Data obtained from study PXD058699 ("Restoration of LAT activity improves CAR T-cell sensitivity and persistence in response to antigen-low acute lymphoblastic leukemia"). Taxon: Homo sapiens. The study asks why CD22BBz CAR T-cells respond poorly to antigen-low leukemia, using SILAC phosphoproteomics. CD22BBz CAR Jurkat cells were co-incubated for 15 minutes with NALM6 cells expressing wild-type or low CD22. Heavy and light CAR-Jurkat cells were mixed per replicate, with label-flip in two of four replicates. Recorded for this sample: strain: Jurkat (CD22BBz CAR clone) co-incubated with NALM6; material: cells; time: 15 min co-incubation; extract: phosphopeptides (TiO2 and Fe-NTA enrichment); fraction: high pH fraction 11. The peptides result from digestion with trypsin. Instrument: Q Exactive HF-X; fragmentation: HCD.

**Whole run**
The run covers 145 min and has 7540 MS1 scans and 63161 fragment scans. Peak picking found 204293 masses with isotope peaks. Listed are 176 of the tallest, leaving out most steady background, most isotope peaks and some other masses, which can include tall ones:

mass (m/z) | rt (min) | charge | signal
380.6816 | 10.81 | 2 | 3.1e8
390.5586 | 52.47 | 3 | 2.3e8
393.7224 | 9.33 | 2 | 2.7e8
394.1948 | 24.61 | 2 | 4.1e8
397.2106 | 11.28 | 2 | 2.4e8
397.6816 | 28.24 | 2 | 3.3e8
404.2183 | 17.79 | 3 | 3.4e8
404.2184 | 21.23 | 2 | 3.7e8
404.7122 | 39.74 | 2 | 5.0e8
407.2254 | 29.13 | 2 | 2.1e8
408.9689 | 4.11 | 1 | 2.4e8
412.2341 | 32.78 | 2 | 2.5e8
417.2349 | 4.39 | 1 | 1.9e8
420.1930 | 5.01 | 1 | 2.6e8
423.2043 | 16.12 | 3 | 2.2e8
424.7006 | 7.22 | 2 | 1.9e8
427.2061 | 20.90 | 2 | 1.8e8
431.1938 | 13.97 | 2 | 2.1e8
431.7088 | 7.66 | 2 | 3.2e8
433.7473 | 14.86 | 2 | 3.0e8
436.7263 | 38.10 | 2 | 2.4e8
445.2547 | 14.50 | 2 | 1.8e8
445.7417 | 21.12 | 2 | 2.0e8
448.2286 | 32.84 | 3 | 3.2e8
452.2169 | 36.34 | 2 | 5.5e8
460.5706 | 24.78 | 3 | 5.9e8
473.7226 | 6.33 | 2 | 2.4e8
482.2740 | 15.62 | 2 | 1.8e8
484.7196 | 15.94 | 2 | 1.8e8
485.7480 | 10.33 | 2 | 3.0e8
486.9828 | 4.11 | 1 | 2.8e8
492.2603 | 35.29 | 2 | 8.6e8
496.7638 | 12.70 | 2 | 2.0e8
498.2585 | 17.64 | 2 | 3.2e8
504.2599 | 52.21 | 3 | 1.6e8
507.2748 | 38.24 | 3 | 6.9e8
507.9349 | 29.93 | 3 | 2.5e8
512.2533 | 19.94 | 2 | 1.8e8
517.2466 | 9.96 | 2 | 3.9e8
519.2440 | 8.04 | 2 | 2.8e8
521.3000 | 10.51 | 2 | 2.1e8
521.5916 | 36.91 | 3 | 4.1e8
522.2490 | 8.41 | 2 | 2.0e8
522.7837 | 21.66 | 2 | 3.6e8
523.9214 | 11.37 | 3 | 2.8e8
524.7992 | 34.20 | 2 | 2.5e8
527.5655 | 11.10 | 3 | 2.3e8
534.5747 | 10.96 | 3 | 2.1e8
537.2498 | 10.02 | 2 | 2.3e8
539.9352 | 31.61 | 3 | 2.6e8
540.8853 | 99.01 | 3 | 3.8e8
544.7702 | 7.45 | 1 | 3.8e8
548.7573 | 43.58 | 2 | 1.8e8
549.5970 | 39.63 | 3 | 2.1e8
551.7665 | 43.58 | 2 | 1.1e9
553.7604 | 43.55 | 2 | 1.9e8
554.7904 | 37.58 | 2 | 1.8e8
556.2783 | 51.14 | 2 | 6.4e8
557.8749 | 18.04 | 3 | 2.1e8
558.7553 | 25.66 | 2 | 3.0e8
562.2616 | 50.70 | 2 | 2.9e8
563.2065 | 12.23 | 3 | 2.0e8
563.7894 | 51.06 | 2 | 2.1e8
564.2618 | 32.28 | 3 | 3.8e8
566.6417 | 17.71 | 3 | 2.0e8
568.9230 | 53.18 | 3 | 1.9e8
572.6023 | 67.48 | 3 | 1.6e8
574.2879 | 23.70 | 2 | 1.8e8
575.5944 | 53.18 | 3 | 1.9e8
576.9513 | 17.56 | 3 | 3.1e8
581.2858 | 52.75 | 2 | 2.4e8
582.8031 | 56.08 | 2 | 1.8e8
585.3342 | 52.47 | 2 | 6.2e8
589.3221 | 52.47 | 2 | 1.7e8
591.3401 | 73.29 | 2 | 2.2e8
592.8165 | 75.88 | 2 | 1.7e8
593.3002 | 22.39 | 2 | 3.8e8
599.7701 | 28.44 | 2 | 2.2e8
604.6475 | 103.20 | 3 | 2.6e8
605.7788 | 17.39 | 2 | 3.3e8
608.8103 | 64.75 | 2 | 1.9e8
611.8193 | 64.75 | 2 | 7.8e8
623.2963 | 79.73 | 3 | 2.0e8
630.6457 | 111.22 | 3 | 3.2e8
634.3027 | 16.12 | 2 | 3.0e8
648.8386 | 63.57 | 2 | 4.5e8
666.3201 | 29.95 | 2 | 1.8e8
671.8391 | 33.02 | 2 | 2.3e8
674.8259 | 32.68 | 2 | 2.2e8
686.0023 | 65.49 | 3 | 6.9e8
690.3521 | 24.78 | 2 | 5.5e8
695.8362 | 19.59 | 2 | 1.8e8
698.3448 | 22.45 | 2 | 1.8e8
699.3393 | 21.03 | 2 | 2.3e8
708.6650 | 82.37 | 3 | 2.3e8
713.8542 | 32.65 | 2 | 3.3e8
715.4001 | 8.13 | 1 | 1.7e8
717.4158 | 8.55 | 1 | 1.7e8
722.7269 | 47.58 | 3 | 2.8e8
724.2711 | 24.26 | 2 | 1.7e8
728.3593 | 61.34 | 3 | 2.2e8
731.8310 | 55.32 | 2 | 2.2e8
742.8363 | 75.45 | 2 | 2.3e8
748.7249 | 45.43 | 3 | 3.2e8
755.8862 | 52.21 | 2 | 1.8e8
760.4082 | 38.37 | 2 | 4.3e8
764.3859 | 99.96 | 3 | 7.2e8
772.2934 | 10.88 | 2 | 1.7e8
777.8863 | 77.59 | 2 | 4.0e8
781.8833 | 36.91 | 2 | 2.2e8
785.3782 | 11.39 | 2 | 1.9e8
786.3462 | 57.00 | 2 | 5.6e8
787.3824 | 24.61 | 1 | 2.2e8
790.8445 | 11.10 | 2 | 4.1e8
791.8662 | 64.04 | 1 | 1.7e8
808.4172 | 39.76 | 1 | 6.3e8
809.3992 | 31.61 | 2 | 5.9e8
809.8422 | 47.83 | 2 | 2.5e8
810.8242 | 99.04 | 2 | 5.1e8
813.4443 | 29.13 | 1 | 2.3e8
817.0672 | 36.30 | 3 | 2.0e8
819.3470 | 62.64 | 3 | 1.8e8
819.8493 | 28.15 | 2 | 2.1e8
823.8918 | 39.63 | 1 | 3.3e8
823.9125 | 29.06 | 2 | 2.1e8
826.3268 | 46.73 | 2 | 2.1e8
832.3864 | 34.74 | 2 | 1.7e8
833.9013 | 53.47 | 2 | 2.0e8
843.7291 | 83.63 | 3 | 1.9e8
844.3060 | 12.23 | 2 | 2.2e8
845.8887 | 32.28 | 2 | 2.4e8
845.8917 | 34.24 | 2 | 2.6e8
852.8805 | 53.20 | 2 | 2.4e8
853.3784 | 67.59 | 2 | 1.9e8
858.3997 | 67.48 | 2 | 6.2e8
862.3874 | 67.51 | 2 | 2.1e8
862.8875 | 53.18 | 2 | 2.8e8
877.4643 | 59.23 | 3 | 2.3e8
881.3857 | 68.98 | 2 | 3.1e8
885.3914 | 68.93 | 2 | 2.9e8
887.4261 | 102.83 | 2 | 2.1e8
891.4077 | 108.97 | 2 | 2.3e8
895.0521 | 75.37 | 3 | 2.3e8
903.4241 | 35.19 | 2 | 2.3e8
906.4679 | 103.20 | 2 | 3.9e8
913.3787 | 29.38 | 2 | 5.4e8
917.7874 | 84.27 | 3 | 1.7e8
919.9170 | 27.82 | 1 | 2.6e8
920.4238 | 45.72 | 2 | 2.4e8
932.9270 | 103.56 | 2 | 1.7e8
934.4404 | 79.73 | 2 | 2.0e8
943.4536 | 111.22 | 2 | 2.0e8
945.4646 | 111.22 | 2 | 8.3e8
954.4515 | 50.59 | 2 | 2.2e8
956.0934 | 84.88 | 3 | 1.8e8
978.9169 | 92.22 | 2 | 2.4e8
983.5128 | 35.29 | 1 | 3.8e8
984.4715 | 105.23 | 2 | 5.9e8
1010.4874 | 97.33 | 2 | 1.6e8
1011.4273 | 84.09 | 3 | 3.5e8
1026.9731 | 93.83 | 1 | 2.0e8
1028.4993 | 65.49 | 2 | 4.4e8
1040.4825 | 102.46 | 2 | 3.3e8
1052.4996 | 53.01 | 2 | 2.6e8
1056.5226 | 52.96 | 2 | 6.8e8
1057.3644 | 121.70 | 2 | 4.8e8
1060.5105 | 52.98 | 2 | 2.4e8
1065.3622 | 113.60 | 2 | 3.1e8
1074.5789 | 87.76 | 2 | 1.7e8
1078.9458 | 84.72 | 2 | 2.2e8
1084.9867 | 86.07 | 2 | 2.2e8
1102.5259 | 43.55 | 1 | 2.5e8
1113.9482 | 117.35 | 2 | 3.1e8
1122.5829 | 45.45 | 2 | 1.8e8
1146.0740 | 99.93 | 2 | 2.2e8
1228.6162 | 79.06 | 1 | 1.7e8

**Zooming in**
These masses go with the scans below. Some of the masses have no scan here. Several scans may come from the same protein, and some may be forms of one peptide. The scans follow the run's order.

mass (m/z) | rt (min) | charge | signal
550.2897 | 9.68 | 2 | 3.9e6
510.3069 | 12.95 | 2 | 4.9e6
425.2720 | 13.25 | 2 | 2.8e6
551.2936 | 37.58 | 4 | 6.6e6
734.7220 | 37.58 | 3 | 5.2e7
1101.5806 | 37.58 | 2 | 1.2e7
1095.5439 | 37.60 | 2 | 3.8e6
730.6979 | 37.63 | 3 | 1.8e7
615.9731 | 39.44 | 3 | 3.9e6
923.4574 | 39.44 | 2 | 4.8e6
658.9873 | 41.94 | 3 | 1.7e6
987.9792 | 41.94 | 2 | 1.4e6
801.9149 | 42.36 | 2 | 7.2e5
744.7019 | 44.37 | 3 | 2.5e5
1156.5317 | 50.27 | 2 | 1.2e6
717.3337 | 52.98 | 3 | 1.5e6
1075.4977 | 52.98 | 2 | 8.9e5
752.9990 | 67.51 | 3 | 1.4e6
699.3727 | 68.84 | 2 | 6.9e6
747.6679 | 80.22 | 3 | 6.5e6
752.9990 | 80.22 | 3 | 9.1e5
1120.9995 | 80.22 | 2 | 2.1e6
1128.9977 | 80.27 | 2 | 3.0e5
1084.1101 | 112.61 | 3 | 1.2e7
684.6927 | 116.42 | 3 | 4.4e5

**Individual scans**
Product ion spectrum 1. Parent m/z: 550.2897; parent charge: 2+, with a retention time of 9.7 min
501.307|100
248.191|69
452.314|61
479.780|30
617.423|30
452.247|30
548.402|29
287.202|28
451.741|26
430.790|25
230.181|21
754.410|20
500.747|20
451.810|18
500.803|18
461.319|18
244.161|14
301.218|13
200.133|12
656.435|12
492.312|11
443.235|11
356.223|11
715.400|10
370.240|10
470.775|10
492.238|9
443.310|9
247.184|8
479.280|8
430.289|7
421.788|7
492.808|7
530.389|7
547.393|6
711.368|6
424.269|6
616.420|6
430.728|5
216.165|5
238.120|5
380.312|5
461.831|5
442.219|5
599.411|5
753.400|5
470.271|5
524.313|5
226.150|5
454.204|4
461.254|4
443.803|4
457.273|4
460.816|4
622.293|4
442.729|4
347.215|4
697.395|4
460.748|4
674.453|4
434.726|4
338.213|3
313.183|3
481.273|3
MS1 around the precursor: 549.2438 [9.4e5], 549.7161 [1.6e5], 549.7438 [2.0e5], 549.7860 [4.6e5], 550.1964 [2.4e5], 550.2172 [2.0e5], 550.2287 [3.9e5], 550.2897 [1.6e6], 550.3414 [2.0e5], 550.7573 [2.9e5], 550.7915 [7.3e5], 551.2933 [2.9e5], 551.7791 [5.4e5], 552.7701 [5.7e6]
Best candidate: AT(+79.97)K(+4.03)S(+79.97)PAK(+4.03)PK(+4.03)
Reliability: 99%
Other contenders: none found
Source protein: Histone H1.5 (H1-5, P16401)
Interpreted peaks:
248.19 → y2
380.31 → y3
548.40 → y5
715.40 → y6
424.27 → y7(2+)
230.18 → y2-H2O
617.42 → y6-H3PO4
697.40 → y6-H2O
287.20 → b3-H3PO4
454.20 → b4-H3PO4
622.29 → b6-H3PO4
754.41 → b7-H3PO4
301.22 → int(PAK(+4.03))

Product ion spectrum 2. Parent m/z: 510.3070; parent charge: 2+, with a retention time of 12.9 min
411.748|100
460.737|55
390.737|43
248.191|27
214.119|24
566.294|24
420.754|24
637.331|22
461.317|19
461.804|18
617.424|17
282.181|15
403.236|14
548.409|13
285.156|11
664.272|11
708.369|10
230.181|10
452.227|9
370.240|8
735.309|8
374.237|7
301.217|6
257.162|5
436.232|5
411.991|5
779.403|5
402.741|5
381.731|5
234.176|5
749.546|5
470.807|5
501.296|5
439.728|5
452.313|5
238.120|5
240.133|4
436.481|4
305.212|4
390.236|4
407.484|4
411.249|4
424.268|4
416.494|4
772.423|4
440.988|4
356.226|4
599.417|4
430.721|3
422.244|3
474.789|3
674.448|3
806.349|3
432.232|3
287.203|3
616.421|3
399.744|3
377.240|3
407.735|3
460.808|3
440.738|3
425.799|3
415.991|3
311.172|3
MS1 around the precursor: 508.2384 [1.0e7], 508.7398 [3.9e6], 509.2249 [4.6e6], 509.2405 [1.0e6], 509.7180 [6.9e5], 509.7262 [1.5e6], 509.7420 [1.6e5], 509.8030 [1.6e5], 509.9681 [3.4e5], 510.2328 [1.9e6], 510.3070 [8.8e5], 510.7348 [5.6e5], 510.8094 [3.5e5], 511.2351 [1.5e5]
Compared with scan 1, the neutral mass is about 79.97 Da lighter. Shared peaks include scan 1's y2, y5 and y7(2+).
Best candidate: ATK(+4.03)S(+79.97)PAK(+4.03)PK(+4.03)
Reliability: 99%
Other contenders: none found
Source protein: Histone H1.5 (H1-5, P16401)
Interpreted peaks:
248.19 → y2
548.41 → y5
424.27 → y7(2+)
474.79 → y8(2+)
305.21 → b3
772.42 → b7
230.18 → y2-H2O
617.42 → y6-H3PO4
749.55 → y7-H3PO4
425.80 → y8-H3PO4(2+)
287.20 → b3-H2O
374.24 → b4-H3PO4
674.45 → b7-H3PO4
461.32 → parent-H3PO4(2+)
501.30 → parent-H2O(2+)

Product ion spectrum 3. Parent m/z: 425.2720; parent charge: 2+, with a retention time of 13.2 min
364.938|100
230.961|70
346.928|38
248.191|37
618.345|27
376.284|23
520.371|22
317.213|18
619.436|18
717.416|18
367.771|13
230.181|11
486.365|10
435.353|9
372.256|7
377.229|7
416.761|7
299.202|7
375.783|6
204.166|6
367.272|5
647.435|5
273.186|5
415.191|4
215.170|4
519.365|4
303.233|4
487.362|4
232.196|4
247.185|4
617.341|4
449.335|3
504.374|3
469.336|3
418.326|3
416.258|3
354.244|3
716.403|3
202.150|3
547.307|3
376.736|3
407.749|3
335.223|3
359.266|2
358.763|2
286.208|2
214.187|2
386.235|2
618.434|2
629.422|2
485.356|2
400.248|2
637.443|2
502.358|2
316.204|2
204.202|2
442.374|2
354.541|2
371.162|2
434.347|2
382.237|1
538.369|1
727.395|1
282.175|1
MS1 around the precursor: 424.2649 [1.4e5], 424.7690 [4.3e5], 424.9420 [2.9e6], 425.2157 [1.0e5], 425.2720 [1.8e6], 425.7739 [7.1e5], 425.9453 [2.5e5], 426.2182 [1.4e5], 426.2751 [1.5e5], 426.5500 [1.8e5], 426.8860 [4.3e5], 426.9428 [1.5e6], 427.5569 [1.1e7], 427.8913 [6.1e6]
Best candidate: K(+4.03)VAK(+4.03)S(+79.97)PK(+4.03)
Reliability: 99%
Other contenders: none found
Source protein: Histone H1.5 (H1-5, P16401) (or a close relative)
Interpreted peaks:
248.19 → y2
415.19 → y3
547.31 → y4
618.35 → y5
717.42 → y6
232.20 → b2
303.23 → b3
435.35 → b4
230.18 → y2-H2O
317.21 → y3-H3PO4
449.34 → y4-H3PO4
520.37 → y5-H3PO4
619.44 → y6-H3PO4
214.19 → b2-H2O
215.17 → b2-NH3
286.21 → b3-NH3
418.33 → b4-NH3
504.37 → b5-H3PO4
204.20 → a2
376.28 → parent-H3PO4(2+)
416.76 → parent-NH3(2+)
371.16 → int(AK(+4.03)S(+79.97))

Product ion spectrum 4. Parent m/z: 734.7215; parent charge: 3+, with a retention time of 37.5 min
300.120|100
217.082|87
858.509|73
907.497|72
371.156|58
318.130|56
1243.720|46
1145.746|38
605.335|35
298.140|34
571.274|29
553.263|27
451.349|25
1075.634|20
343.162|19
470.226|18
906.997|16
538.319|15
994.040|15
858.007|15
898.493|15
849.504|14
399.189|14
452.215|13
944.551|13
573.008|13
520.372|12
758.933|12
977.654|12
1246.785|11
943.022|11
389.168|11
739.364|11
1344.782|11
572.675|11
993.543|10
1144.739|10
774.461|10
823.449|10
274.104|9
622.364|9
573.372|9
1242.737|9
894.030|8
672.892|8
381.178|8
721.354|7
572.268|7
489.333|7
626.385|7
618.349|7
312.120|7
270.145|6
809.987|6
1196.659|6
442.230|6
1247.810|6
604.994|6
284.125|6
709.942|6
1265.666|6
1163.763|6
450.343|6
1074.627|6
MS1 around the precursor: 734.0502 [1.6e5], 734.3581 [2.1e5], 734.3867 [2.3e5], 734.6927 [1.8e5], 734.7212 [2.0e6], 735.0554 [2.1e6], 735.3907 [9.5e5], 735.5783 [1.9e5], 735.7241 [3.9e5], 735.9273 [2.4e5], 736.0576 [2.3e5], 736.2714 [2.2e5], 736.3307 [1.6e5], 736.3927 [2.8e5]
Best candidate: SETAPAETATPAPVEK(+4.03)S(+79.97)PAK(+4.03)K(+4.03)
Reliability: 99%
Other contenders: none found
Source protein: Histone H1.5 (H1-5, P16401)
Interpreted peaks:
451.35 → y4
618.35 → y5
1075.63 → y9
538.32 → y9(2+)
1243.72 → y11
622.36 → y11(2+)
1344.78 → y12
672.89 → y12(2+)
758.93 → y14(2+)
823.45 → y15(2+)
907.50 → y17(2+)
943.02 → y18(2+)
993.54 → y19(2+)
217.08 → b2
318.13 → b3
389.17 → b4
520.37 → y5-H3PO4
977.65 → y9-H3PO4
489.33 → y9-H3PO4(2+)
1145.75 → y11-H3PO4
573.37 → y11-H3PO4(2+)
1246.79 → y12-H3PO4
709.94 → y14-H3PO4(2+)
774.46 → y15-H3PO4(2+)
809.99 → y16-H3PO4(2+)
858.51 → y17-H3PO4(2+)
898.49 → y17-H2O(2+)
894.03 → y18-H3PO4(2+)
944.55 → y19-H3PO4(2+)
300.12 → b3-H2O
371.16 → b4-H2O
270.15 → int(TAP)
298.14 → int(PAE)
399.19 → int(ETAP)
470.23 → int(PAETA)
571.27 → int(PAETAT)
626.39 → int(PAPVEK(+4.03))
994.04 → y19(2+) iso1

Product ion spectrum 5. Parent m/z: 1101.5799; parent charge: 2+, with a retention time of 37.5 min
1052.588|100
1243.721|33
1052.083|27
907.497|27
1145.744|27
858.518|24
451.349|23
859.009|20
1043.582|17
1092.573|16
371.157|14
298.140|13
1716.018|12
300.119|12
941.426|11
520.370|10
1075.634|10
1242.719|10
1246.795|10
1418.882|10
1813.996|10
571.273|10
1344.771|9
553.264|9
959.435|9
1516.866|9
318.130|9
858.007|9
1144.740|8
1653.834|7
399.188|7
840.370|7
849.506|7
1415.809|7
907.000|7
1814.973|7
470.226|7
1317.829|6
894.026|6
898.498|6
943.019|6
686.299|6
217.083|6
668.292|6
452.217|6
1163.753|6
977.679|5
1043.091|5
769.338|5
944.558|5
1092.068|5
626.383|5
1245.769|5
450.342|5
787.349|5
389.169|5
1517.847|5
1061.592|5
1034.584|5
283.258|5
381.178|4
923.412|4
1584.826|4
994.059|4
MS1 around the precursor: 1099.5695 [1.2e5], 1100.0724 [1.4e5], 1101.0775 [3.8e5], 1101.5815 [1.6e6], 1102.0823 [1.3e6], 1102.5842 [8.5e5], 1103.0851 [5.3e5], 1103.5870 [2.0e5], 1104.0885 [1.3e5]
The same neutral mass as scan 4, in a different charge state and at about the same time. Recurring here: scan 4's b3, b4, y4, y9, y11, y12, y17(2+) and y18(2+).
Best candidate: SETAPAETATPAPVEK(+4.03)S(+79.97)PAK(+4.03)K(+4.03)
Reliability: 99%
Other contenders: none found
Source protein: Histone H1.5 (H1-5, P16401)
Interpreted peaks:
283.26 → y2
451.35 → y4
1075.63 → y9
1243.72 → y11
1344.77 → y12
1415.81 → y13
1516.87 → y14
1814.00 → y17
907.50 → y17(2+)
943.02 → y18(2+)
217.08 → b2
318.13 → b3
389.17 → b4
686.30 → b7
787.35 → b8
959.44 → b10
1584.83 → b16
520.37 → y5-H3PO4
1145.74 → y11-H3PO4
1246.80 → y12-H3PO4
1317.83 → y13-H3PO4
1418.88 → y14-H3PO4
1716.02 → y17-H3PO4
858.52 → y17-H3PO4(2+)
898.50 → y17-H2O(2+)
894.03 → y18-H3PO4(2+)
944.56 → y19-H3PO4(2+)
300.12 → b3-H2O
371.16 → b4-H2O
668.29 → b7-H2O
769.34 → b8-H2O
840.37 → b9-H2O
941.43 → b10-H2O
1653.83 → b17-H3PO4
1052.59 → parent-H3PO4(2+)
1092.57 → parent-H2O(2+)
298.14 → int(PAE)
399.19 → int(ETAP)
470.23 → int(PAETA)
571.27 → int(PAETAT)
626.38 → int(PAPVEK(+4.03))

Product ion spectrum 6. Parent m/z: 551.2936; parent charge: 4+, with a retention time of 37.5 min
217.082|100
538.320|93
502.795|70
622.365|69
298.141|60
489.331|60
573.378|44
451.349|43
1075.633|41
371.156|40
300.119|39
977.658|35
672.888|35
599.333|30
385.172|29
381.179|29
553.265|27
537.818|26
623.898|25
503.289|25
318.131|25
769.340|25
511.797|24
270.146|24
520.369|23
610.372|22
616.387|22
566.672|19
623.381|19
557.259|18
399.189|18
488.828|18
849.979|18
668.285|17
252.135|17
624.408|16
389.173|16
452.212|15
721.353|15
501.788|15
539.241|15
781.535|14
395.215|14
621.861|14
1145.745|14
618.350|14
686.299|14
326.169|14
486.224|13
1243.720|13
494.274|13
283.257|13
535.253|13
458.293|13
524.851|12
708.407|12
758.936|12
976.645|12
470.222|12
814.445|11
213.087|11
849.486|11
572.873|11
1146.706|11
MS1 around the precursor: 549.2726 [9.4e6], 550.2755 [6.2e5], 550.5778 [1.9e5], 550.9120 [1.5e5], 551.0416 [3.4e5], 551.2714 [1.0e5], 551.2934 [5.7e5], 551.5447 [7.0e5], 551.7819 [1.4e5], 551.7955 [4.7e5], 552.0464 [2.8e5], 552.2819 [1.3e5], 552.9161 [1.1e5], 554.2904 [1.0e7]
The same neutral mass as scan 5, at another charge and at about the same time. The peaks in common include scan 5's b2, b3, b4, b7, y2, y4, y9 and y11.
Best candidate: SETAPAETATPAPVEK(+4.03)S(+79.97)PAK(+4.03)K(+4.03)
Reliability: 99%
Other contenders: none found
Source protein: Histone H1.5 (H1-5, P16401)
Interpreted peaks:
283.26 → y2
451.35 → y4
618.35 → y5
1075.63 → y9
538.32 → y9(2+)
1243.72 → y11
622.37 → y11(2+)
672.89 → y12(2+)
708.41 → y13(2+)
758.94 → y14(2+)
217.08 → b2
318.13 → b3
389.17 → b4
486.22 → b5
557.26 → b6
686.30 → b7
520.37 → y5-H3PO4
781.54 → y7-H3PO4
977.66 → y9-H3PO4
489.33 → y9-H3PO4(2+)
524.85 → y10-H3PO4(2+)
1145.75 → y11-H3PO4
573.38 → y11-H3PO4(2+)
623.90 → y12-H3PO4(2+)
814.45 → y15-H2O(2+)
300.12 → b3-H2O
371.16 → b4-H2O
539.24 → b6-H2O
668.29 → b7-H2O
769.34 → b8-H2O
252.14 → int(TAP-H2O)
270.15 → int(TAP)
298.14 → int(PAE)
326.17 → int(PVE)
399.19 → int(ETAP)
458.29 → int(PVEK(+4.03))

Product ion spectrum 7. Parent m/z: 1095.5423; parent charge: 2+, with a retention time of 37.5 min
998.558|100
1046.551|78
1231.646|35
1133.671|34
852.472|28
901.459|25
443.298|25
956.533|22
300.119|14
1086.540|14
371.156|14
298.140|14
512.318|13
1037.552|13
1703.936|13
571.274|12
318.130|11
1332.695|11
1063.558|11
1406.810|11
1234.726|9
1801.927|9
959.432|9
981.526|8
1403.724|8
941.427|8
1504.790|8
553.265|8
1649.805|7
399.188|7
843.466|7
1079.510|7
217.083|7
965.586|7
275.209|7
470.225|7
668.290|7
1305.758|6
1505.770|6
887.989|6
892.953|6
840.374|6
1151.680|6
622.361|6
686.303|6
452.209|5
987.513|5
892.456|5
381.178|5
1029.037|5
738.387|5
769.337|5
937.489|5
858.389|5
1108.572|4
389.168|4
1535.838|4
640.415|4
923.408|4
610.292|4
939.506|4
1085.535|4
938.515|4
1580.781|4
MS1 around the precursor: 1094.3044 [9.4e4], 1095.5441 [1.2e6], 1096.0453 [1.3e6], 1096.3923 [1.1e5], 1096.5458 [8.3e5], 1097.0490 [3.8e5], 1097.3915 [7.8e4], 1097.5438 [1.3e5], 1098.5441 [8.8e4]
Compared with scan 4, this peptide measures about 12.07 Da lighter. Shared peaks include that scan's b2, b3 and b4. Shifted by that mass, divided by the ion's charge: scan 4's y9 to 1063.56, y11 to 1231.65, y12 to 1332.70, y17(2+) to 901.46, y19(2+) to 987.51.
Best candidate: SETAPAETATPAPVEKS(+79.97)PAKK
Reliability: 99%
Other contenders: none found
Source protein: Histone H1.5 (H1-5, P16401)
Interpreted peaks:
275.21 → y2
443.30 → y4
610.29 → y5
738.39 → y6
1063.56 → y9
1231.65 → y11
1332.70 → y12
1403.72 → y13
1504.79 → y14
1801.93 → y17
901.46 → y17(2+)
987.51 → y19(2+)
217.08 → b2
318.13 → b3
389.17 → b4
686.30 → b7
858.39 → b9
959.43 → b10
1580.78 → b16
512.32 → y5-H3PO4
640.42 → y6-H3PO4
965.59 → y9-H3PO4
1133.67 → y11-H3PO4
1234.73 → y12-H3PO4
1305.76 → y13-H3PO4
1406.81 → y14-H3PO4
1535.84 → y15-H3PO4
1703.94 → y17-H3PO4
852.47 → y17-H3PO4(2+)
892.46 → y17-H2O(2+)
892.95 → y17-NH3(2+)
887.99 → y18-H3PO4(2+)
938.52 → y19-H3PO4(2+)
300.12 → b3-H2O
371.16 → b4-H2O
668.29 → b7-H2O
769.34 → b8-H2O
840.37 → b9-H2O
941.43 → b10-H2O
1649.81 → b17-H3PO4
1046.55 → parent-H3PO4(2+)
1086.54 → parent-H2O(2+)
298.14 → int(PAE)
399.19 → int(ETAP)
470.23 → int(PAETA)
571.27 → int(PAETAT)
622.36 → int(PAPVEK)

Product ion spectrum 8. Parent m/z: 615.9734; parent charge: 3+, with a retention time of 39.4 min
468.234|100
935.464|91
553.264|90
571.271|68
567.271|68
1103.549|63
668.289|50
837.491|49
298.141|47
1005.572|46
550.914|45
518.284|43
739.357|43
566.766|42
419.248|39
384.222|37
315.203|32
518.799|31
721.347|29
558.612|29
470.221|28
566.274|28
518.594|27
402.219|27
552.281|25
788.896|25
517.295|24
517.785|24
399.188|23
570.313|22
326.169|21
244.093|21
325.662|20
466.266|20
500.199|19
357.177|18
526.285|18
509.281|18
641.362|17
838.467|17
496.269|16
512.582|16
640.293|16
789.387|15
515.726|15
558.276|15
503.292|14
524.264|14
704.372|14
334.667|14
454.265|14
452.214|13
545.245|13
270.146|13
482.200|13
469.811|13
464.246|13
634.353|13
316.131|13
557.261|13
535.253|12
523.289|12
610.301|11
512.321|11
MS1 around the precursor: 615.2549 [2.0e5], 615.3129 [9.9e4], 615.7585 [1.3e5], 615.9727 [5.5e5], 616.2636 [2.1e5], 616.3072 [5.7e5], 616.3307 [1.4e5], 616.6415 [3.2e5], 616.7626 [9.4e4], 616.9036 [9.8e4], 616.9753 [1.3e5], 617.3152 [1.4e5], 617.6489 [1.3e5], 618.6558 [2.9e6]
Best candidate: TAPAETATPAPVEKS(+79.97)PAK
Reliability: 99%
Other contenders: none found
Source protein: Histone H1.5 (H1-5, P16401)
Interpreted peaks:
315.20 → y3
482.20 → y4
610.30 → y5
935.46 → y8
468.23 → y8(2+)
1103.55 → y10
552.28 → y10(2+)
788.90 → y15(2+)
558.61 → y16(3+)
270.15 → b3
470.22 → b5
571.27 → b6
384.22 → y4-H3PO4
512.32 → y5-H3PO4
641.36 → y6-H3PO4
837.49 → y8-H3PO4
419.25 → y8-H3PO4(2+)
1005.57 → y10-H3PO4
503.29 → y10-H3PO4(2+)
704.37 → y14-H3PO4(2+)
452.21 → b5-H2O
553.26 → b6-H2O
298.14 → int(PAE)
326.17 → int(PVE)
399.19 → int(PAET)
454.27 → int(PVEK)

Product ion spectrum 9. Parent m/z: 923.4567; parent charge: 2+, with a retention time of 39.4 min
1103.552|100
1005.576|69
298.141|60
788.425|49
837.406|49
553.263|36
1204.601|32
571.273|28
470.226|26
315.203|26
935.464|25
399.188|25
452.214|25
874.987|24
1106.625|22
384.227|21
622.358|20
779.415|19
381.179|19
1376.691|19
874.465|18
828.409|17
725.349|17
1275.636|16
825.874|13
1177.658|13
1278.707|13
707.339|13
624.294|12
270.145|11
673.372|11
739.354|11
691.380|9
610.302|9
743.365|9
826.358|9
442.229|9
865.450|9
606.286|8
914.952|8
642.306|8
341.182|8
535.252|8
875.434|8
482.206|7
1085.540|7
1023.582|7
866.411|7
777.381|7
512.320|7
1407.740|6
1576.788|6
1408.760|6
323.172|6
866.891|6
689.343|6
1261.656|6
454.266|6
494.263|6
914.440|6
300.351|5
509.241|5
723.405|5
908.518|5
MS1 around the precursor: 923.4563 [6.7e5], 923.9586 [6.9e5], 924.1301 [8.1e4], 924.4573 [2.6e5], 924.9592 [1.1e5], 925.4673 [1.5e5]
The same neutral mass as scan 8, at another charge and at about the same time. The peaks in common include scan 8's b3, b5, b6, y3, y4, y5, y8 and y10.
Best candidate: TAPAETATPAPVEKS(+79.97)PAK
Reliability: 99%
Other contenders: none found
Source protein: Histone H1.5 (H1-5, P16401)
Interpreted peaks:
315.20 → y3
482.21 → y4
610.30 → y5
935.46 → y8
1103.55 → y10
1204.60 → y11
1275.64 → y12
1376.69 → y13
837.41 → y16(2+)
270.15 → b3
341.18 → b4
470.23 → b5
571.27 → b6
642.31 → b7
743.37 → b8
384.23 → y4-H3PO4
512.32 → y5-H3PO4
908.52 → y9-H3PO4
1005.58 → y10-H3PO4
1085.54 → y10-H2O
1106.63 → y11-H3PO4
1177.66 → y12-H3PO4
1278.71 → y13-H3PO4
1407.74 → y14-H3PO4
788.43 → y16-H3PO4(2+)
828.41 → y16-H2O(2+)
323.17 → b4-H2O
452.21 → b5-H2O
553.26 → b6-H2O
624.29 → b7-H2O
725.35 → b8-H2O
442.23 → a5
874.47 → parent-H3PO4(2+)
914.95 → parent-NH3(2+)
298.14 → int(PAE)
399.19 → int(PAET)
454.27 → int(PVEK)
494.26 → int(PAPVE)
622.36 → int(PAPVEK)

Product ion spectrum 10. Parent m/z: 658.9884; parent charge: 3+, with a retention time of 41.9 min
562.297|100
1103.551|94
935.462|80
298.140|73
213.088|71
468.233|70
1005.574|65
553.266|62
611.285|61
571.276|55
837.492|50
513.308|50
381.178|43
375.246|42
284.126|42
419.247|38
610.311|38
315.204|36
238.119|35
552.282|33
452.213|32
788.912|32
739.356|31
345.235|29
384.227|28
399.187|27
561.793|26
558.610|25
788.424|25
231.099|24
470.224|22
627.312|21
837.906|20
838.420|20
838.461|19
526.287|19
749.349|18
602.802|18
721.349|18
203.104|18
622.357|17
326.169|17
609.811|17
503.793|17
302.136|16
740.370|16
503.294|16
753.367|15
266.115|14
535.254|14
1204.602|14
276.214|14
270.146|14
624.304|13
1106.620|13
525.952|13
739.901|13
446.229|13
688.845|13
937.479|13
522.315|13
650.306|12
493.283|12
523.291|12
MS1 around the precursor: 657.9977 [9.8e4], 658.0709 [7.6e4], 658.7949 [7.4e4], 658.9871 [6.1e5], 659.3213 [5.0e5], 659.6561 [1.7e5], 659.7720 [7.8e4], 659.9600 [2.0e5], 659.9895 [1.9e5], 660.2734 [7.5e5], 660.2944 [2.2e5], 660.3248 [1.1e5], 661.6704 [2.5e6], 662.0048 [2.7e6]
Relative to scan 9, the neutral mass is about 129.04 Da heavier. The peaks in common include scan 9's y3, y8, y10 and y11. Shifted by that mass: that scan's b3 to 399.19 (b4 here), b4 to 470.22 (b5 here).
Best candidate: ETAPAETATPAPVEKS(+79.97)PAK
Reliability: 99%
Other contenders: none found
Source protein: Histone H1.5 (H1-5, P16401)
Interpreted peaks:
315.20 → y3
838.42 → y7
935.46 → y8
468.23 → y8(2+)
1103.55 → y10
552.28 → y10(2+)
1204.60 → y11
602.80 → y11(2+)
688.85 → y13(2+)
753.37 → y14(2+)
558.61 → y16(3+)
231.10 → b2
302.14 → b3
399.19 → b4
470.22 → b5
384.23 → y4-H3PO4
837.49 → y8-H3PO4
419.25 → y8-H3PO4(2+)
1005.57 → y10-H3PO4
503.29 → y10-H3PO4(2+)
1106.62 → y11-H3PO4
739.90 → y15-H3PO4(2+)
788.42 → y16-H3PO4(2+)
213.09 → b2-H2O
284.13 → b3-H2O
381.18 → b4-H2O
452.21 → b5-H2O
203.10 → a2
270.15 → int(TAP)
298.14 → int(PAE)
326.17 → int(PVE)
571.28 → int(PAETAT)
622.36 → int(PAPVEK)
503.79 → y10-H3PO4(2+) iso1

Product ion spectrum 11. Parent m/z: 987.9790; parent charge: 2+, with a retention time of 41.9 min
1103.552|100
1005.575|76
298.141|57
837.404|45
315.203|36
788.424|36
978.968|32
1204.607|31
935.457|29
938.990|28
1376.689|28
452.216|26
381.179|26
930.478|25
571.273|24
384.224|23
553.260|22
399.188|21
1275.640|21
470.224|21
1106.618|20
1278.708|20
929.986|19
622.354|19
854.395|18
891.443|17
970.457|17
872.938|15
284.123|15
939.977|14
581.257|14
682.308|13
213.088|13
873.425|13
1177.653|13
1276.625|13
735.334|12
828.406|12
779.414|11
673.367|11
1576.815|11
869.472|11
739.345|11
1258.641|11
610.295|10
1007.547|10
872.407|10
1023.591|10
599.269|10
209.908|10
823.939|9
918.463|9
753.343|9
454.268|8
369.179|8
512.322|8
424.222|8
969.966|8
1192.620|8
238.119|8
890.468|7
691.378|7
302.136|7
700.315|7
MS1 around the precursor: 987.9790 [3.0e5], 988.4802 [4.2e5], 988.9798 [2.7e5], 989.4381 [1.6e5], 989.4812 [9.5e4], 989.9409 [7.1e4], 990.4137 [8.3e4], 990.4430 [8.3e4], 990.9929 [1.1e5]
The same neutral mass as scan 10, at another charge and at about the same time. Recurring here: that scan's b3, b4, b5, y3, y8, y10 and y11.
Best candidate: ETAPAETATPAPVEKS(+79.97)PAK
Reliability: 99%
Other contenders: none found
Source protein: Histone H1.5 (H1-5, P16401)
Interpreted peaks:
315.20 → y3
610.30 → y5
739.35 → y6
935.46 → y8
1103.55 → y10
1204.61 → y11
1275.64 → y12
1376.69 → y13
837.40 → y16(2+)
872.94 → y17(2+)
302.14 → b3
399.19 → b4
470.22 → b5
599.27 → b6
700.32 → b7
872.41 → b9
384.22 → y4-H3PO4
512.32 → y5-H3PO4
1005.58 → y10-H3PO4
1106.62 → y11-H3PO4
1177.65 → y12-H3PO4
1278.71 → y13-H3PO4
788.42 → y16-H3PO4(2+)
828.41 → y16-H2O(2+)
823.94 → y17-H3PO4(2+)
213.09 → b2-H2O
284.12 → b3-H2O
381.18 → b4-H2O
452.22 → b5-H2O
581.26 → b6-H2O
682.31 → b7-H2O
753.34 → b8-H2O
854.40 → b9-H2O
571.27 → a6
938.99 → parent-H3PO4(2+)
978.97 → parent-H2O(2+)
298.14 → int(PAE)
369.18 → int(APAE)
454.27 → int(PVEK)
622.35 → int(PAPVEK)

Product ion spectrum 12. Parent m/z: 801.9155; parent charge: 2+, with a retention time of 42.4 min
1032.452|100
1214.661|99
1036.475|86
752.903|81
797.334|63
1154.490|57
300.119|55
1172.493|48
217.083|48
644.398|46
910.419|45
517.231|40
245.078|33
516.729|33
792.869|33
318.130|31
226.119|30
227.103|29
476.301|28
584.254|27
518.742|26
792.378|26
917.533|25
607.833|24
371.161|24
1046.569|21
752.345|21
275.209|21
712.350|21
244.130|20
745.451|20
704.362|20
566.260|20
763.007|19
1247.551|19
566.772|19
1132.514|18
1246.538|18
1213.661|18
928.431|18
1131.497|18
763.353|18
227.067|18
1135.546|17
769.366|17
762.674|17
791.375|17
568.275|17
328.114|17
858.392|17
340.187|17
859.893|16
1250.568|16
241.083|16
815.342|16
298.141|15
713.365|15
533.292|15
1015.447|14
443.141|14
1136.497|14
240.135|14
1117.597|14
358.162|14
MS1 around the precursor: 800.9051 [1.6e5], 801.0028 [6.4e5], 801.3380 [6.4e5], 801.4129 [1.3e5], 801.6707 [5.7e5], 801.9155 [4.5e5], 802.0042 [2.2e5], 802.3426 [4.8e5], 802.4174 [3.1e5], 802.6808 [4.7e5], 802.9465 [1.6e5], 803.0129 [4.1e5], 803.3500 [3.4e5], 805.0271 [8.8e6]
Against scan 4, the neutral mass is about 599.33 Da lighter. Recurring here: that scan's b2 and b3. Shifted by that mass, divided by the ion's charge: scan 4's y9 to 476.30 (y4 here), y11 to 644.40 (y6 here), y12 to 745.45 (y7 here), y17(2+) to 607.83 (y12(2+) here).
Best candidate: SETAPAETATPAPVEK(+4.03)
Reliability: 99%
Other contenders: none found
Source protein: Histone H1.5 (H1-5, P16401)
Interpreted peaks:
476.30 → y4
644.40 → y6
745.45 → y7
917.53 → y9
1046.57 → y10
1117.60 → y11
1214.66 → y12
607.83 → y12(2+)
217.08 → b2
318.13 → b3
858.39 → b9
300.12 → b3-H2O
371.16 → b4-H2O
240.14 → int(APA)
298.14 → int(PAE)

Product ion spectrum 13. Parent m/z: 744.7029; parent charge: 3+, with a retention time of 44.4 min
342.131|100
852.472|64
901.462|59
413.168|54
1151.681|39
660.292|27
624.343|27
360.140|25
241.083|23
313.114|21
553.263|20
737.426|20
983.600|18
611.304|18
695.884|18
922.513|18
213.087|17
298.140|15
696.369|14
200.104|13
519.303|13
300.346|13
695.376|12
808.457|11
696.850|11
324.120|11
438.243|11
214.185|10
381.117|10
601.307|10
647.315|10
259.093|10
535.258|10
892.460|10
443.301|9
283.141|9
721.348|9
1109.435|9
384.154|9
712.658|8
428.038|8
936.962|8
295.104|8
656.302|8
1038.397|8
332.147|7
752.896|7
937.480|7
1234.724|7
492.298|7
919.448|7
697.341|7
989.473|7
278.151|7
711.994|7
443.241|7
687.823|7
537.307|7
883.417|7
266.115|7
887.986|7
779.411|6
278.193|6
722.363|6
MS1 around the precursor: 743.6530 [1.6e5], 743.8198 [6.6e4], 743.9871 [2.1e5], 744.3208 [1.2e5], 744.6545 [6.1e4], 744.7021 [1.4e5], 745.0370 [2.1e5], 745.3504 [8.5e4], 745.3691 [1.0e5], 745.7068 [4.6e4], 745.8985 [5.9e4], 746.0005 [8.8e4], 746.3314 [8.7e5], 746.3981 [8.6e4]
Compared with scan 7, the neutral mass is about 42.02 Da heavier. Shared peaks include scan 7's y4 and y17(2+). Shifted by that mass: that scan's b2 to 259.09, b3 to 360.14.
Best candidate: (+42.01)-SETAPAETAT(+79.97)PAPVEKSPAKK
Reliability: 80%
Other contenders: (+42.01)-SETAPAET(+79.97)ATPAPVEKSPAKK 5%
Same sequence; the site is what is uncertain.
Source protein: Histone H1.5 (H1-5, P16401)
Interpreted peaks (best match):
443.30 → y4
983.60 → y9
492.30 → y9(2+)
1151.68 → y11
752.90 → y14(2+)
901.46 → y17(2+)
259.09 → b2
360.14 → b3
519.30 → y10-NH3(2+)
1234.72 → y12-H3PO4
852.47 → y17-H3PO4(2+)
892.46 → y17-H2O(2+)
887.99 → y18-H3PO4(2+)
241.08 → b2-H2O
342.13 → b3-H2O
413.17 → b4-H2O
332.15 → a3
298.14 → int(PAE)

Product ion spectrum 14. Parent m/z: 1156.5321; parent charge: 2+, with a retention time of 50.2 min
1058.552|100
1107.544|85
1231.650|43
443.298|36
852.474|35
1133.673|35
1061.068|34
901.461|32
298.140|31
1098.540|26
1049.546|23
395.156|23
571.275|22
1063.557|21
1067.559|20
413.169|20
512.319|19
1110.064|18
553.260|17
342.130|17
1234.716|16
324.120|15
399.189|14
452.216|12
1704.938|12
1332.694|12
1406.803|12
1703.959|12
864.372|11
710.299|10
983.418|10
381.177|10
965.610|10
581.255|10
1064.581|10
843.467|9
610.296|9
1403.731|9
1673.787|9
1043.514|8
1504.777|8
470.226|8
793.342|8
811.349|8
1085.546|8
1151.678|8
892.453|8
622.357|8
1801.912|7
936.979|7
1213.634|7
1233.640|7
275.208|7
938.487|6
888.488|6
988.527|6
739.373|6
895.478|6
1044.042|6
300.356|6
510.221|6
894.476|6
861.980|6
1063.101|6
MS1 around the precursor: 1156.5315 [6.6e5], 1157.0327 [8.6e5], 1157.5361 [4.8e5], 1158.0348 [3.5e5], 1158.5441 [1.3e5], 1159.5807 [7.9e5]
Compared with scan 7, the neutral mass is about 121.98 Da heavier. Recurring here: that scan's y5, y9, y11, y12, y13, y14, y17 and y17(2+).
Best candidate: (+42.01)-S(+79.97)ETAPAETATPAPVEKS(+79.97)PAKK
Reliability: 85%
Other contenders: (+42.01)-SET(+79.97)APAETATPAPVEKS(+79.97)PAKK 15%
Same sequence; the site is what is uncertain.
Source protein: Histone H1.5 (H1-5, P16401)
Interpreted peaks (best match):
275.21 → y2
443.30 → y4
610.30 → y5
1063.56 → y9
1231.65 → y11
1332.69 → y12
1403.73 → y13
1504.78 → y14
1801.91 → y17
901.46 → y17(2+)
936.98 → y18(2+)
512.32 → y5-H3PO4
1133.67 → y11-H3PO4
1213.63 → y11-H2O
1234.72 → y12-H3PO4
1406.80 → y14-H3PO4
852.47 → y17-H3PO4(2+)
892.45 → y17-H2O(2+)
1043.51 → y20-NH3(2+)
342.13 → b3-H3PO4
413.17 → b4-H3PO4
510.22 → b5-H3PO4
581.26 → b6-H3PO4
710.30 → b7-H3PO4
811.35 → b8-H3PO4
1107.54 → parent-H3PO4(2+)
298.14 → int(PAE)
399.19 → int(ETAP)
470.23 → int(PAETA)
571.28 → int(PAETAT)
622.36 → int(PAPVEK)

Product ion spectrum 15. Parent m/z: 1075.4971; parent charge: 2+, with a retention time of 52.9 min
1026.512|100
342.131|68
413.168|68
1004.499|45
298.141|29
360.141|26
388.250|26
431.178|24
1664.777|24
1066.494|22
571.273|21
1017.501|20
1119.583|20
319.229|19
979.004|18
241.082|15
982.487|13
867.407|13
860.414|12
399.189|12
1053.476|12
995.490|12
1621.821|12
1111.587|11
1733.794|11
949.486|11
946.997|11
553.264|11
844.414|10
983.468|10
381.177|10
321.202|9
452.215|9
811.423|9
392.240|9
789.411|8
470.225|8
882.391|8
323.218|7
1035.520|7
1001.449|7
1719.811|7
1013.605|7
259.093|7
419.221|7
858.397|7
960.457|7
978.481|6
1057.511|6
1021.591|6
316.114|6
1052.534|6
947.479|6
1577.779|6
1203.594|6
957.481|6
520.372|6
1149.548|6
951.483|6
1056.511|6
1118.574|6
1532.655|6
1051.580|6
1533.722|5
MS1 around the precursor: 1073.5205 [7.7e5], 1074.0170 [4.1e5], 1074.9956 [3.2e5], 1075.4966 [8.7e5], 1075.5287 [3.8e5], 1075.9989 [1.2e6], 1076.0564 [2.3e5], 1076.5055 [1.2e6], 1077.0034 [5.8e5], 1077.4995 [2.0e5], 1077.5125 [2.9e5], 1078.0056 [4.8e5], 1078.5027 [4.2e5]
Best candidate: S(+79.97)ETAPAETATPAPVEK(+4.03)S(+79.97)PAK(+4.03)
Reliability: 55%
Other contenders: something else 45%
Source protein: Histone H1.5 (H1-5, P16401), if the peptide is right
Interpreted peaks:
319.23 → y3
1111.59 → y10
1532.66 → b15
1664.78 → b16
388.25 → y4-H3PO4
520.37 → y5-H3PO4
1013.61 → y10-H3PO4
983.47 → y19-NH3(2+)
1733.79 → b17-H3PO4
867.41 → b17-H3PO4(2+)
1026.51 → parent-H3PO4(2+)
1066.49 → parent-H2O(2+)
298.14 → int(PAE)
399.19 → int(ETAP)
470.23 → int(PAETA)
571.27 → int(PAETAT)

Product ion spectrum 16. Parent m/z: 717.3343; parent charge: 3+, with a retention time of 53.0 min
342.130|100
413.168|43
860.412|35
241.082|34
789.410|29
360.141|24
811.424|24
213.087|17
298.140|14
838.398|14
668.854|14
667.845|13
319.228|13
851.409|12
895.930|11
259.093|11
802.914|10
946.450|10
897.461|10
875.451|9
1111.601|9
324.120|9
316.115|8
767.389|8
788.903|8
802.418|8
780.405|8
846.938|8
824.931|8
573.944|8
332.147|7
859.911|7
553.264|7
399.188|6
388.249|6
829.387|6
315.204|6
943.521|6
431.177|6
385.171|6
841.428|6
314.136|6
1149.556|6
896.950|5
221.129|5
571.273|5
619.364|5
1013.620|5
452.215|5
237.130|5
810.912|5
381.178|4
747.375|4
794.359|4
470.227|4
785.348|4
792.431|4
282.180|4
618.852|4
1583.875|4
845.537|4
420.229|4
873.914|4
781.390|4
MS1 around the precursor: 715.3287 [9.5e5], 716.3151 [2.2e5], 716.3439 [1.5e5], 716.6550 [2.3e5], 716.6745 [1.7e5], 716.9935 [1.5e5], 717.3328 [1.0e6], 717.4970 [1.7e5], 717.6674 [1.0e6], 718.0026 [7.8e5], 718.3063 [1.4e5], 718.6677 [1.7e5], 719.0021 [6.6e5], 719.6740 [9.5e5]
Best candidate: S(+79.97)ETAPAETATPAPVEK(+4.03)S(+79.97)PAK(+4.03)
Reliability: 50%
Other contenders: SET(+79.97)APAETATPAPVEK(+4.03)S(+79.97)PAK(+4.03) 15%; SETAPAETAT(+79.97)PAPVEK(+4.03)S(+79.97)PAK(+4.03) 10%; something else 25%
Same sequence; the site is what is uncertain.
Source protein: Histone H1.5 (H1-5, P16401), if the peptide is right
Interpreted peaks (best match):
319.23 → y3
747.38 → y6
943.52 → y8
1111.60 → y10
841.43 → y16(2+)
388.25 → y4-H3PO4
845.54 → y8-H3PO4
1013.62 → y10-H3PO4
1583.88 → y16-H3PO4

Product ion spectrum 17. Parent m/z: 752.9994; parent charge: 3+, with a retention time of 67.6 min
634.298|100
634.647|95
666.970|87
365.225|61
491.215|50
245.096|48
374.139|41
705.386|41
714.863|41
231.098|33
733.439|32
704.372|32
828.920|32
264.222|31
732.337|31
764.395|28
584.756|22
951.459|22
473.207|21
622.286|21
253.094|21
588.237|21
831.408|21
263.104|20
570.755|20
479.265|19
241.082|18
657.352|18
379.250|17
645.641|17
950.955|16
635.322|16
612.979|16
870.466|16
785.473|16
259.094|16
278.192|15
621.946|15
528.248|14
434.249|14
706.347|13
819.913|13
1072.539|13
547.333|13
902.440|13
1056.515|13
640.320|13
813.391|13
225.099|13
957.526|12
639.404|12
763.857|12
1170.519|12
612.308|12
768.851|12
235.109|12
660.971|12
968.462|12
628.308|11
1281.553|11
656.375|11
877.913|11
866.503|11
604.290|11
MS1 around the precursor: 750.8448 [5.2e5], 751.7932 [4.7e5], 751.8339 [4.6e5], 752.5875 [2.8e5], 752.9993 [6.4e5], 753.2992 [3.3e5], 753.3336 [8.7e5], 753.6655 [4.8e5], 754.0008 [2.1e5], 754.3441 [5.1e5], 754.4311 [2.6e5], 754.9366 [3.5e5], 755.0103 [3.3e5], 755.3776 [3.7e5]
Best candidate: EEPM(+15.99)EVDIQDSHVSIS(+79.97)PSR(+6.02)
Reliability: 98%
Other contenders: none found
Source protein: Zinc finger protein 827 (ZNF827, Q17R98)
Interpreted peaks:
365.23 → y3
732.34 → y6
831.41 → y7
968.46 → y8
528.25 → y9(2+)
1170.52 → y10
706.35 → y12(2+)
763.86 → y13(2+)
813.39 → y14(2+)
877.91 → y15(2+)
666.97 → y17(3+)
259.09 → b2
434.25 → y4-H3PO4
547.33 → y5-H3PO4
733.44 → y7-H3PO4
957.53 → y9-H3PO4
479.27 → y9-H3PO4(2+)
1072.54 → y10-H3PO4
1281.55 → y11-NH3
657.35 → y12-H3PO4(2+)
714.86 → y13-H3PO4(2+)
764.40 → y14-H3PO4(2+)
828.92 → y15-H3PO4(2+)
902.44 → y16-H3PO4(2+)
950.96 → y17-H3PO4(2+)
241.08 → b2-H2O
231.10 → a2
374.14 → int(EPM(+15.99))
473.21 → int(PM(+15.99)EV)
588.24 → int(PM(+15.99)EVD)
951.46 → y17-H3PO4(2+) iso1

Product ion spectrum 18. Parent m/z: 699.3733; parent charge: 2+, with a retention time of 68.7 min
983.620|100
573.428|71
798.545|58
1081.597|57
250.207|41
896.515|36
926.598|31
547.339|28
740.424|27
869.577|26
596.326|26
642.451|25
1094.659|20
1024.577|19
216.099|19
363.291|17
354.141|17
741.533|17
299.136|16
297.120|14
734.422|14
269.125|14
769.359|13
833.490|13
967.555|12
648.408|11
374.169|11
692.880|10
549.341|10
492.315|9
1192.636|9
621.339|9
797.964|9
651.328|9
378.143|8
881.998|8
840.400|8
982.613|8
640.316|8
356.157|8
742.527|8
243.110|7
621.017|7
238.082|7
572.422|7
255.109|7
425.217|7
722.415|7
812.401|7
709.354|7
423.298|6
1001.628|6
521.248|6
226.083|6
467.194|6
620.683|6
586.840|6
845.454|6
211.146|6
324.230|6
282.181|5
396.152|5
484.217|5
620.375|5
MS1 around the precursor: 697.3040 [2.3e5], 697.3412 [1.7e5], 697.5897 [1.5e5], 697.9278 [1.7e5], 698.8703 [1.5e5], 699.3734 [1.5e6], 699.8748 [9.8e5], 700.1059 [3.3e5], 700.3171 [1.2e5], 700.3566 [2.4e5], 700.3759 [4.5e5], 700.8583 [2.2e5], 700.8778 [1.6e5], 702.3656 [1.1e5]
Best candidate: TSQGGAGVS(+79.97)PLLVK(+4.03)
Reliability: 99%
Other contenders: none found
Source protein: Zinc finger protein 827 (ZNF827, Q17R98)
Interpreted peaks:
250.21 → y2
363.29 → y3
573.43 → y5
740.42 → y6
896.52 → y8
967.56 → y9
1024.58 → y10
1081.60 → y11
374.17 → b4
642.45 → y6-H3PO4
722.42 → y6-H2O
798.55 → y8-H3PO4
869.58 → y9-H3PO4
926.60 → y10-H3PO4
983.62 → y11-H3PO4
492.32 → y11-H3PO4(2+)
1192.64 → y12-NH3
596.33 → y12-H2O(2+)
299.14 → b3-H2O
356.16 → b4-H2O
484.22 → b6-H2O
211.15 → int(PL)
216.10 → int(SQ)
243.11 → int(QGG)
324.23 → int(PLL)
378.14 → int(S(+79.97)PL)
423.30 → int(PLLV)

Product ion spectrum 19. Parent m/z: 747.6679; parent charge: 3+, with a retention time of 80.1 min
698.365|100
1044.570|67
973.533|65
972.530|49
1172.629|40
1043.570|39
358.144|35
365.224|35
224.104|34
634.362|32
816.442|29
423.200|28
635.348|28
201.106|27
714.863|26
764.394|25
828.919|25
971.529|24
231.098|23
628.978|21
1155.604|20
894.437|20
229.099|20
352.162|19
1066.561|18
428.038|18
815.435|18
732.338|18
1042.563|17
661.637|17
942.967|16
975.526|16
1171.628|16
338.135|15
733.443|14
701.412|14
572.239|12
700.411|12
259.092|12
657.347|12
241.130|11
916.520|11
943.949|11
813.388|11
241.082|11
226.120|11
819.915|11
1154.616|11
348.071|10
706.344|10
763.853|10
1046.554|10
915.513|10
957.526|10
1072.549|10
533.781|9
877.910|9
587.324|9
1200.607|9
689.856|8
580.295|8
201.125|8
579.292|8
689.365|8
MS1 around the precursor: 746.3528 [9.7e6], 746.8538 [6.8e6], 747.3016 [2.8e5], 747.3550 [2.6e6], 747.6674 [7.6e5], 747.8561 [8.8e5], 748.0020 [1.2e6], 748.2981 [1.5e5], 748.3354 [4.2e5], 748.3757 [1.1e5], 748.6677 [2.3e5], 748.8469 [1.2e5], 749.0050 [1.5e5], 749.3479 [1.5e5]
Relative to scan 17, the neutral mass is about 15.99 Da lighter. Shared peaks include that scan's b2, y3, y6, y12(2+), y13(2+), y14(2+) and y15(2+). Shifted by that mass, divided by the ion's charge: scan 17's y17(3+) to 661.64.
Best candidate: EEPMEVDIQDSHVSIS(+79.97)PSR(+6.02)
Reliability: 85%
Other contenders: EEPMEVDIQDSHVS(+79.97)ISPSR(+6.02) 15%
Same sequence; the site is what is uncertain.
Source protein: Zinc finger protein 827 (ZNF827, Q17R98)
Interpreted peaks (best match):
365.22 → y3
732.34 → y6
706.34 → y12(2+)
763.85 → y13(2+)
813.39 → y14(2+)
877.91 → y15(2+)
661.64 → y17(3+)
259.09 → b2
634.36 → y6-H3PO4
957.53 → y9-H3PO4
1072.55 → y10-H3PO4
1200.61 → y11-H3PO4
657.35 → y12-H3PO4(2+)
714.86 → y13-H3PO4(2+)
764.39 → y14-H3PO4(2+)
828.92 → y15-H3PO4(2+)
894.44 → y16-H3PO4(2+)
942.97 → y17-H3PO4(2+)
241.08 → b2-H2O
338.14 → b3-H2O
231.10 → a2
358.14 → int(EPM)
572.24 → int(PMEVD)

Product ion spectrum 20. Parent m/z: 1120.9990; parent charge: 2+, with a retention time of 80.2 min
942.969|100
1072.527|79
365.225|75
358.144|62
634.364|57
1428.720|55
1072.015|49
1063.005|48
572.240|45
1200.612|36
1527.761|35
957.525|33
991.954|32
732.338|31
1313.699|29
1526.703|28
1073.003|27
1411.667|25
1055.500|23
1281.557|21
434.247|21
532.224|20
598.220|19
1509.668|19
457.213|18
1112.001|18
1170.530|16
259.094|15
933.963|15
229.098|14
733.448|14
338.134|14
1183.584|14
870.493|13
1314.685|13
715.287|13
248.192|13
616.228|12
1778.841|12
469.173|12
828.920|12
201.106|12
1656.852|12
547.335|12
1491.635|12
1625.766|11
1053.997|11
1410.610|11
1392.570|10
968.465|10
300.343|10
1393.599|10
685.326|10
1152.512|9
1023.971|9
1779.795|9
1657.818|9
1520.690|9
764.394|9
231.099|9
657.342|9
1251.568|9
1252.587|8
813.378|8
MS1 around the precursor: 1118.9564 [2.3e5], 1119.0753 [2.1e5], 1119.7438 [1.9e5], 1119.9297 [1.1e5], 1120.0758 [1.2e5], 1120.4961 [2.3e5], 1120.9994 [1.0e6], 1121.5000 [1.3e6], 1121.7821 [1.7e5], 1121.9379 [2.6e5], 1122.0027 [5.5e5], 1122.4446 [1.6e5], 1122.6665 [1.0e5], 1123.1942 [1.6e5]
Same neutral mass as scan 19, in a different charge state and at about the same time. Recurring here: that scan's b2, y3, y6 and y14(2+).
Best candidate: EEPMEVDIQDSHVSIS(+79.97)PSR(+6.02)
Reliability: 98%
Other contenders: none found
Source protein: Zinc finger protein 827 (ZNF827, Q17R98)
Interpreted peaks:
365.23 → y3
532.22 → y4
732.34 → y6
968.47 → y8
1055.50 → y9
1170.53 → y10
1411.67 → y12
1526.70 → y13
1625.77 → y14
813.38 → y14(2+)
991.95 → y17(2+)
259.09 → b2
616.23 → b5
715.29 → b6
1410.61 → b12
1509.67 → b13
434.25 → y4-H3PO4
547.34 → y5-H3PO4
634.36 → y6-H3PO4
870.49 → y8-H3PO4
957.53 → y9-H3PO4
1152.51 → y10-H2O
1200.61 → y11-H3PO4
1281.56 → y11-NH3
1313.70 → y12-H3PO4
657.34 → y12-H3PO4(2+)
1428.72 → y13-H3PO4
764.39 → y14-H3PO4(2+)
1656.85 → y15-H3PO4
828.92 → y15-H3PO4(2+)
942.97 → y17-H3PO4(2+)
338.13 → b3-H2O
469.17 → b4-H2O
598.22 → b5-H2O
1392.57 → b12-H2O
1491.64 → b13-H2O
231.10 → a2
1072.02 → parent-H3PO4(2+)
1112.00 → parent-H2O(2+)
358.14 → int(EPM)
457.21 → int(PMEV)
572.24 → int(PMEVD)
685.33 → int(PMEVDI)

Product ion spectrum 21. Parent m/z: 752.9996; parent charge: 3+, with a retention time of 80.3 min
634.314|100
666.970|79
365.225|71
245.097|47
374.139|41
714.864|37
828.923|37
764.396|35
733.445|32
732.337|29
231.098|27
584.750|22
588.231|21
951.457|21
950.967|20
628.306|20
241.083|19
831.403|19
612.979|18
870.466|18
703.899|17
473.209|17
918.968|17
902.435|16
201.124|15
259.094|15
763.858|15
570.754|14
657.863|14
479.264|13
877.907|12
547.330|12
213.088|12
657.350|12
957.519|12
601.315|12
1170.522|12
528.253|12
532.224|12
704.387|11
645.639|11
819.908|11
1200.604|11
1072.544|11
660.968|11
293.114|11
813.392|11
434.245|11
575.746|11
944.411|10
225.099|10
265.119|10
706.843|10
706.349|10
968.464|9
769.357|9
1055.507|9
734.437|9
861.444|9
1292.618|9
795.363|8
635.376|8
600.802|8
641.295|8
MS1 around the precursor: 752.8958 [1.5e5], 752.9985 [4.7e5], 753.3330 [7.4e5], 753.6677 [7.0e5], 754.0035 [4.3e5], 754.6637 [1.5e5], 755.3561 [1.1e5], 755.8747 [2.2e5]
Same precursor as scan 17, but 13 min later. Shared peaks include scan 17's y8, y9(2+), y10, y12(2+), y13(2+), y14(2+), y15(2+) and y17(3+).
Best candidate: EEPM(+15.99)EVDIQDSHVSIS(+79.97)PSR(+6.02)
Reliability: 99%
Other contenders: none found
Source protein: Zinc finger protein 827 (ZNF827, Q17R98)
Interpreted peaks:
365.23 → y3
532.22 → y4
732.34 → y6
831.40 → y7
968.46 → y8
1055.51 → y9
528.25 → y9(2+)
1170.52 → y10
706.35 → y12(2+)
763.86 → y13(2+)
813.39 → y14(2+)
877.91 → y15(2+)
666.97 → y17(3+)
259.09 → b2
434.25 → y4-H3PO4
547.33 → y5-H3PO4
951.46 → y8-NH3
957.52 → y9-H3PO4
479.26 → y9-H3PO4(2+)
1072.54 → y10-H3PO4
1200.60 → y11-H3PO4
600.80 → y11-H3PO4(2+)
657.35 → y12-H3PO4(2+)
714.86 → y13-H3PO4(2+)
764.40 → y14-H3PO4(2+)
828.92 → y15-H3PO4(2+)
902.44 → y16-H3PO4(2+)
950.97 → y17-H3PO4(2+)
241.08 → b2-H2O
231.10 → a2
201.12 → int(SI)
225.10 → int(SH)
245.10 → int(PM(+15.99))
374.14 → int(EPM(+15.99))
473.21 → int(PM(+15.99)EV)
588.23 → int(PM(+15.99)EVD)

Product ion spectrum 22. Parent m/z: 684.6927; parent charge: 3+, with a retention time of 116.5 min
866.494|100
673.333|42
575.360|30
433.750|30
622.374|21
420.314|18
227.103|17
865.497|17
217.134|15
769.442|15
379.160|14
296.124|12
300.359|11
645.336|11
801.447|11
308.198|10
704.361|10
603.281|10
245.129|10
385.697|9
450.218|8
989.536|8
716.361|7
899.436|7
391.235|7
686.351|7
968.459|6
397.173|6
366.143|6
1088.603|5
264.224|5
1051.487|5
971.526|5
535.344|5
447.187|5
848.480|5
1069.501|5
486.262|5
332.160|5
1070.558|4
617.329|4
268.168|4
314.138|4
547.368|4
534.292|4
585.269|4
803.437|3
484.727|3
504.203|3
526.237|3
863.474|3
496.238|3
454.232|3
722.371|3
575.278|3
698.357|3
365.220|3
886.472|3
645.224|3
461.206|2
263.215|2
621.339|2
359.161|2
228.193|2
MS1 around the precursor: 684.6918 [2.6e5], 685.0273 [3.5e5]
Best candidate: unknown

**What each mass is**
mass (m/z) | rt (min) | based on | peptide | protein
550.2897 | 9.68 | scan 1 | AT(+79.97)K(+4.03)S(+79.97)PAK(+4.03)PK(+4.03) | H1-5
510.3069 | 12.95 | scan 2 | ATK(+4.03)S(+79.97)PAK(+4.03)PK(+4.03) | H1-5
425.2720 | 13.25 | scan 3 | K(+4.03)VAK(+4.03)S(+79.97)PK(+4.03) | H1-5 (or a close relative)
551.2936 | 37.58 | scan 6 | SETAPAETATPAPVEK(+4.03)S(+79.97)PAK(+4.03)K(+4.03) | H1-5
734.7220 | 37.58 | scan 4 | SETAPAETATPAPVEK(+4.03)S(+79.97)PAK(+4.03)K(+4.03) | H1-5
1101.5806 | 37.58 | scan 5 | SETAPAETATPAPVEK(+4.03)S(+79.97)PAK(+4.03)K(+4.03) | H1-5
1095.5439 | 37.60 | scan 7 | SETAPAETATPAPVEKS(+79.97)PAKK | H1-5
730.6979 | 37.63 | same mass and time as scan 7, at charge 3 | SETAPAETATPAPVEKS(+79.97)PAKK | H1-5
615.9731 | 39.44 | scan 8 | TAPAETATPAPVEKS(+79.97)PAK | H1-5
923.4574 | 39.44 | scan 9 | TAPAETATPAPVEKS(+79.97)PAK | H1-5
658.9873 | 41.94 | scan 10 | ETAPAETATPAPVEKS(+79.97)PAK | H1-5
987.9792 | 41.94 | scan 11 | ETAPAETATPAPVEKS(+79.97)PAK | H1-5
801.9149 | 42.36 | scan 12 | SETAPAETATPAPVEK(+4.03) | H1-5
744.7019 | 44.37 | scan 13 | (+42.01)-SETAPAETAT(+79.97)PAPVEKSPAKK (site uncertain) | H1-5
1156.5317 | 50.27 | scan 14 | (+42.01)-S(+79.97)ETAPAETATPAPVEKS(+79.97)PAKK (site uncertain) | H1-5
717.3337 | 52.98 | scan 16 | S(+79.97)ETAPAETATPAPVEK(+4.03)S(+79.97)PAK(+4.03) (uncertain) | H1-5, if the peptide is right
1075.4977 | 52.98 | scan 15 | S(+79.97)ETAPAETATPAPVEK(+4.03)S(+79.97)PAK(+4.03) (uncertain) | H1-5, if the peptide is right
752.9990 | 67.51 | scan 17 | EEPM(+15.99)EVDIQDSHVSIS(+79.97)PSR(+6.02) | ZNF827
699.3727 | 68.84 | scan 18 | TSQGGAGVS(+79.97)PLLVK(+4.03) | ZNF827
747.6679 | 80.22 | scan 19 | EEPMEVDIQDSHVSIS(+79.97)PSR(+6.02) (site uncertain) | ZNF827
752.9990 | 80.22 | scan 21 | EEPM(+15.99)EVDIQDSHVSIS(+79.97)PSR(+6.02) | ZNF827
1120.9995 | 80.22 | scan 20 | EEPMEVDIQDSHVSIS(+79.97)PSR(+6.02) | ZNF827
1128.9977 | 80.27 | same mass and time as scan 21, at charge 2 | EEPM(+15.99)EVDIQDSHVSIS(+79.97)PSR(+6.02) | ZNF827
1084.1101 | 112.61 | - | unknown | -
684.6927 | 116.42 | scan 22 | unknown | -

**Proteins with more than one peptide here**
- Scans 1, 2, 3, 4, 5, 6, 7, 8, 9, 10, 11, 12, 13 and 14: 6 peptides of Histone H1.5 (H1-5, P16401). These scans cover residues 2-22, 169-175 and 186-194 of its 226 residues. 1 of the peptides could also come from a close relative. Scans 15 and 16 may belong here too.
- Scans 17, 18, 19, 20 and 21: 2 peptides of Zinc finger protein 827 (ZNF827, Q17R98). These scans cover residues 510-523 and 674-692 of its 1081 residues.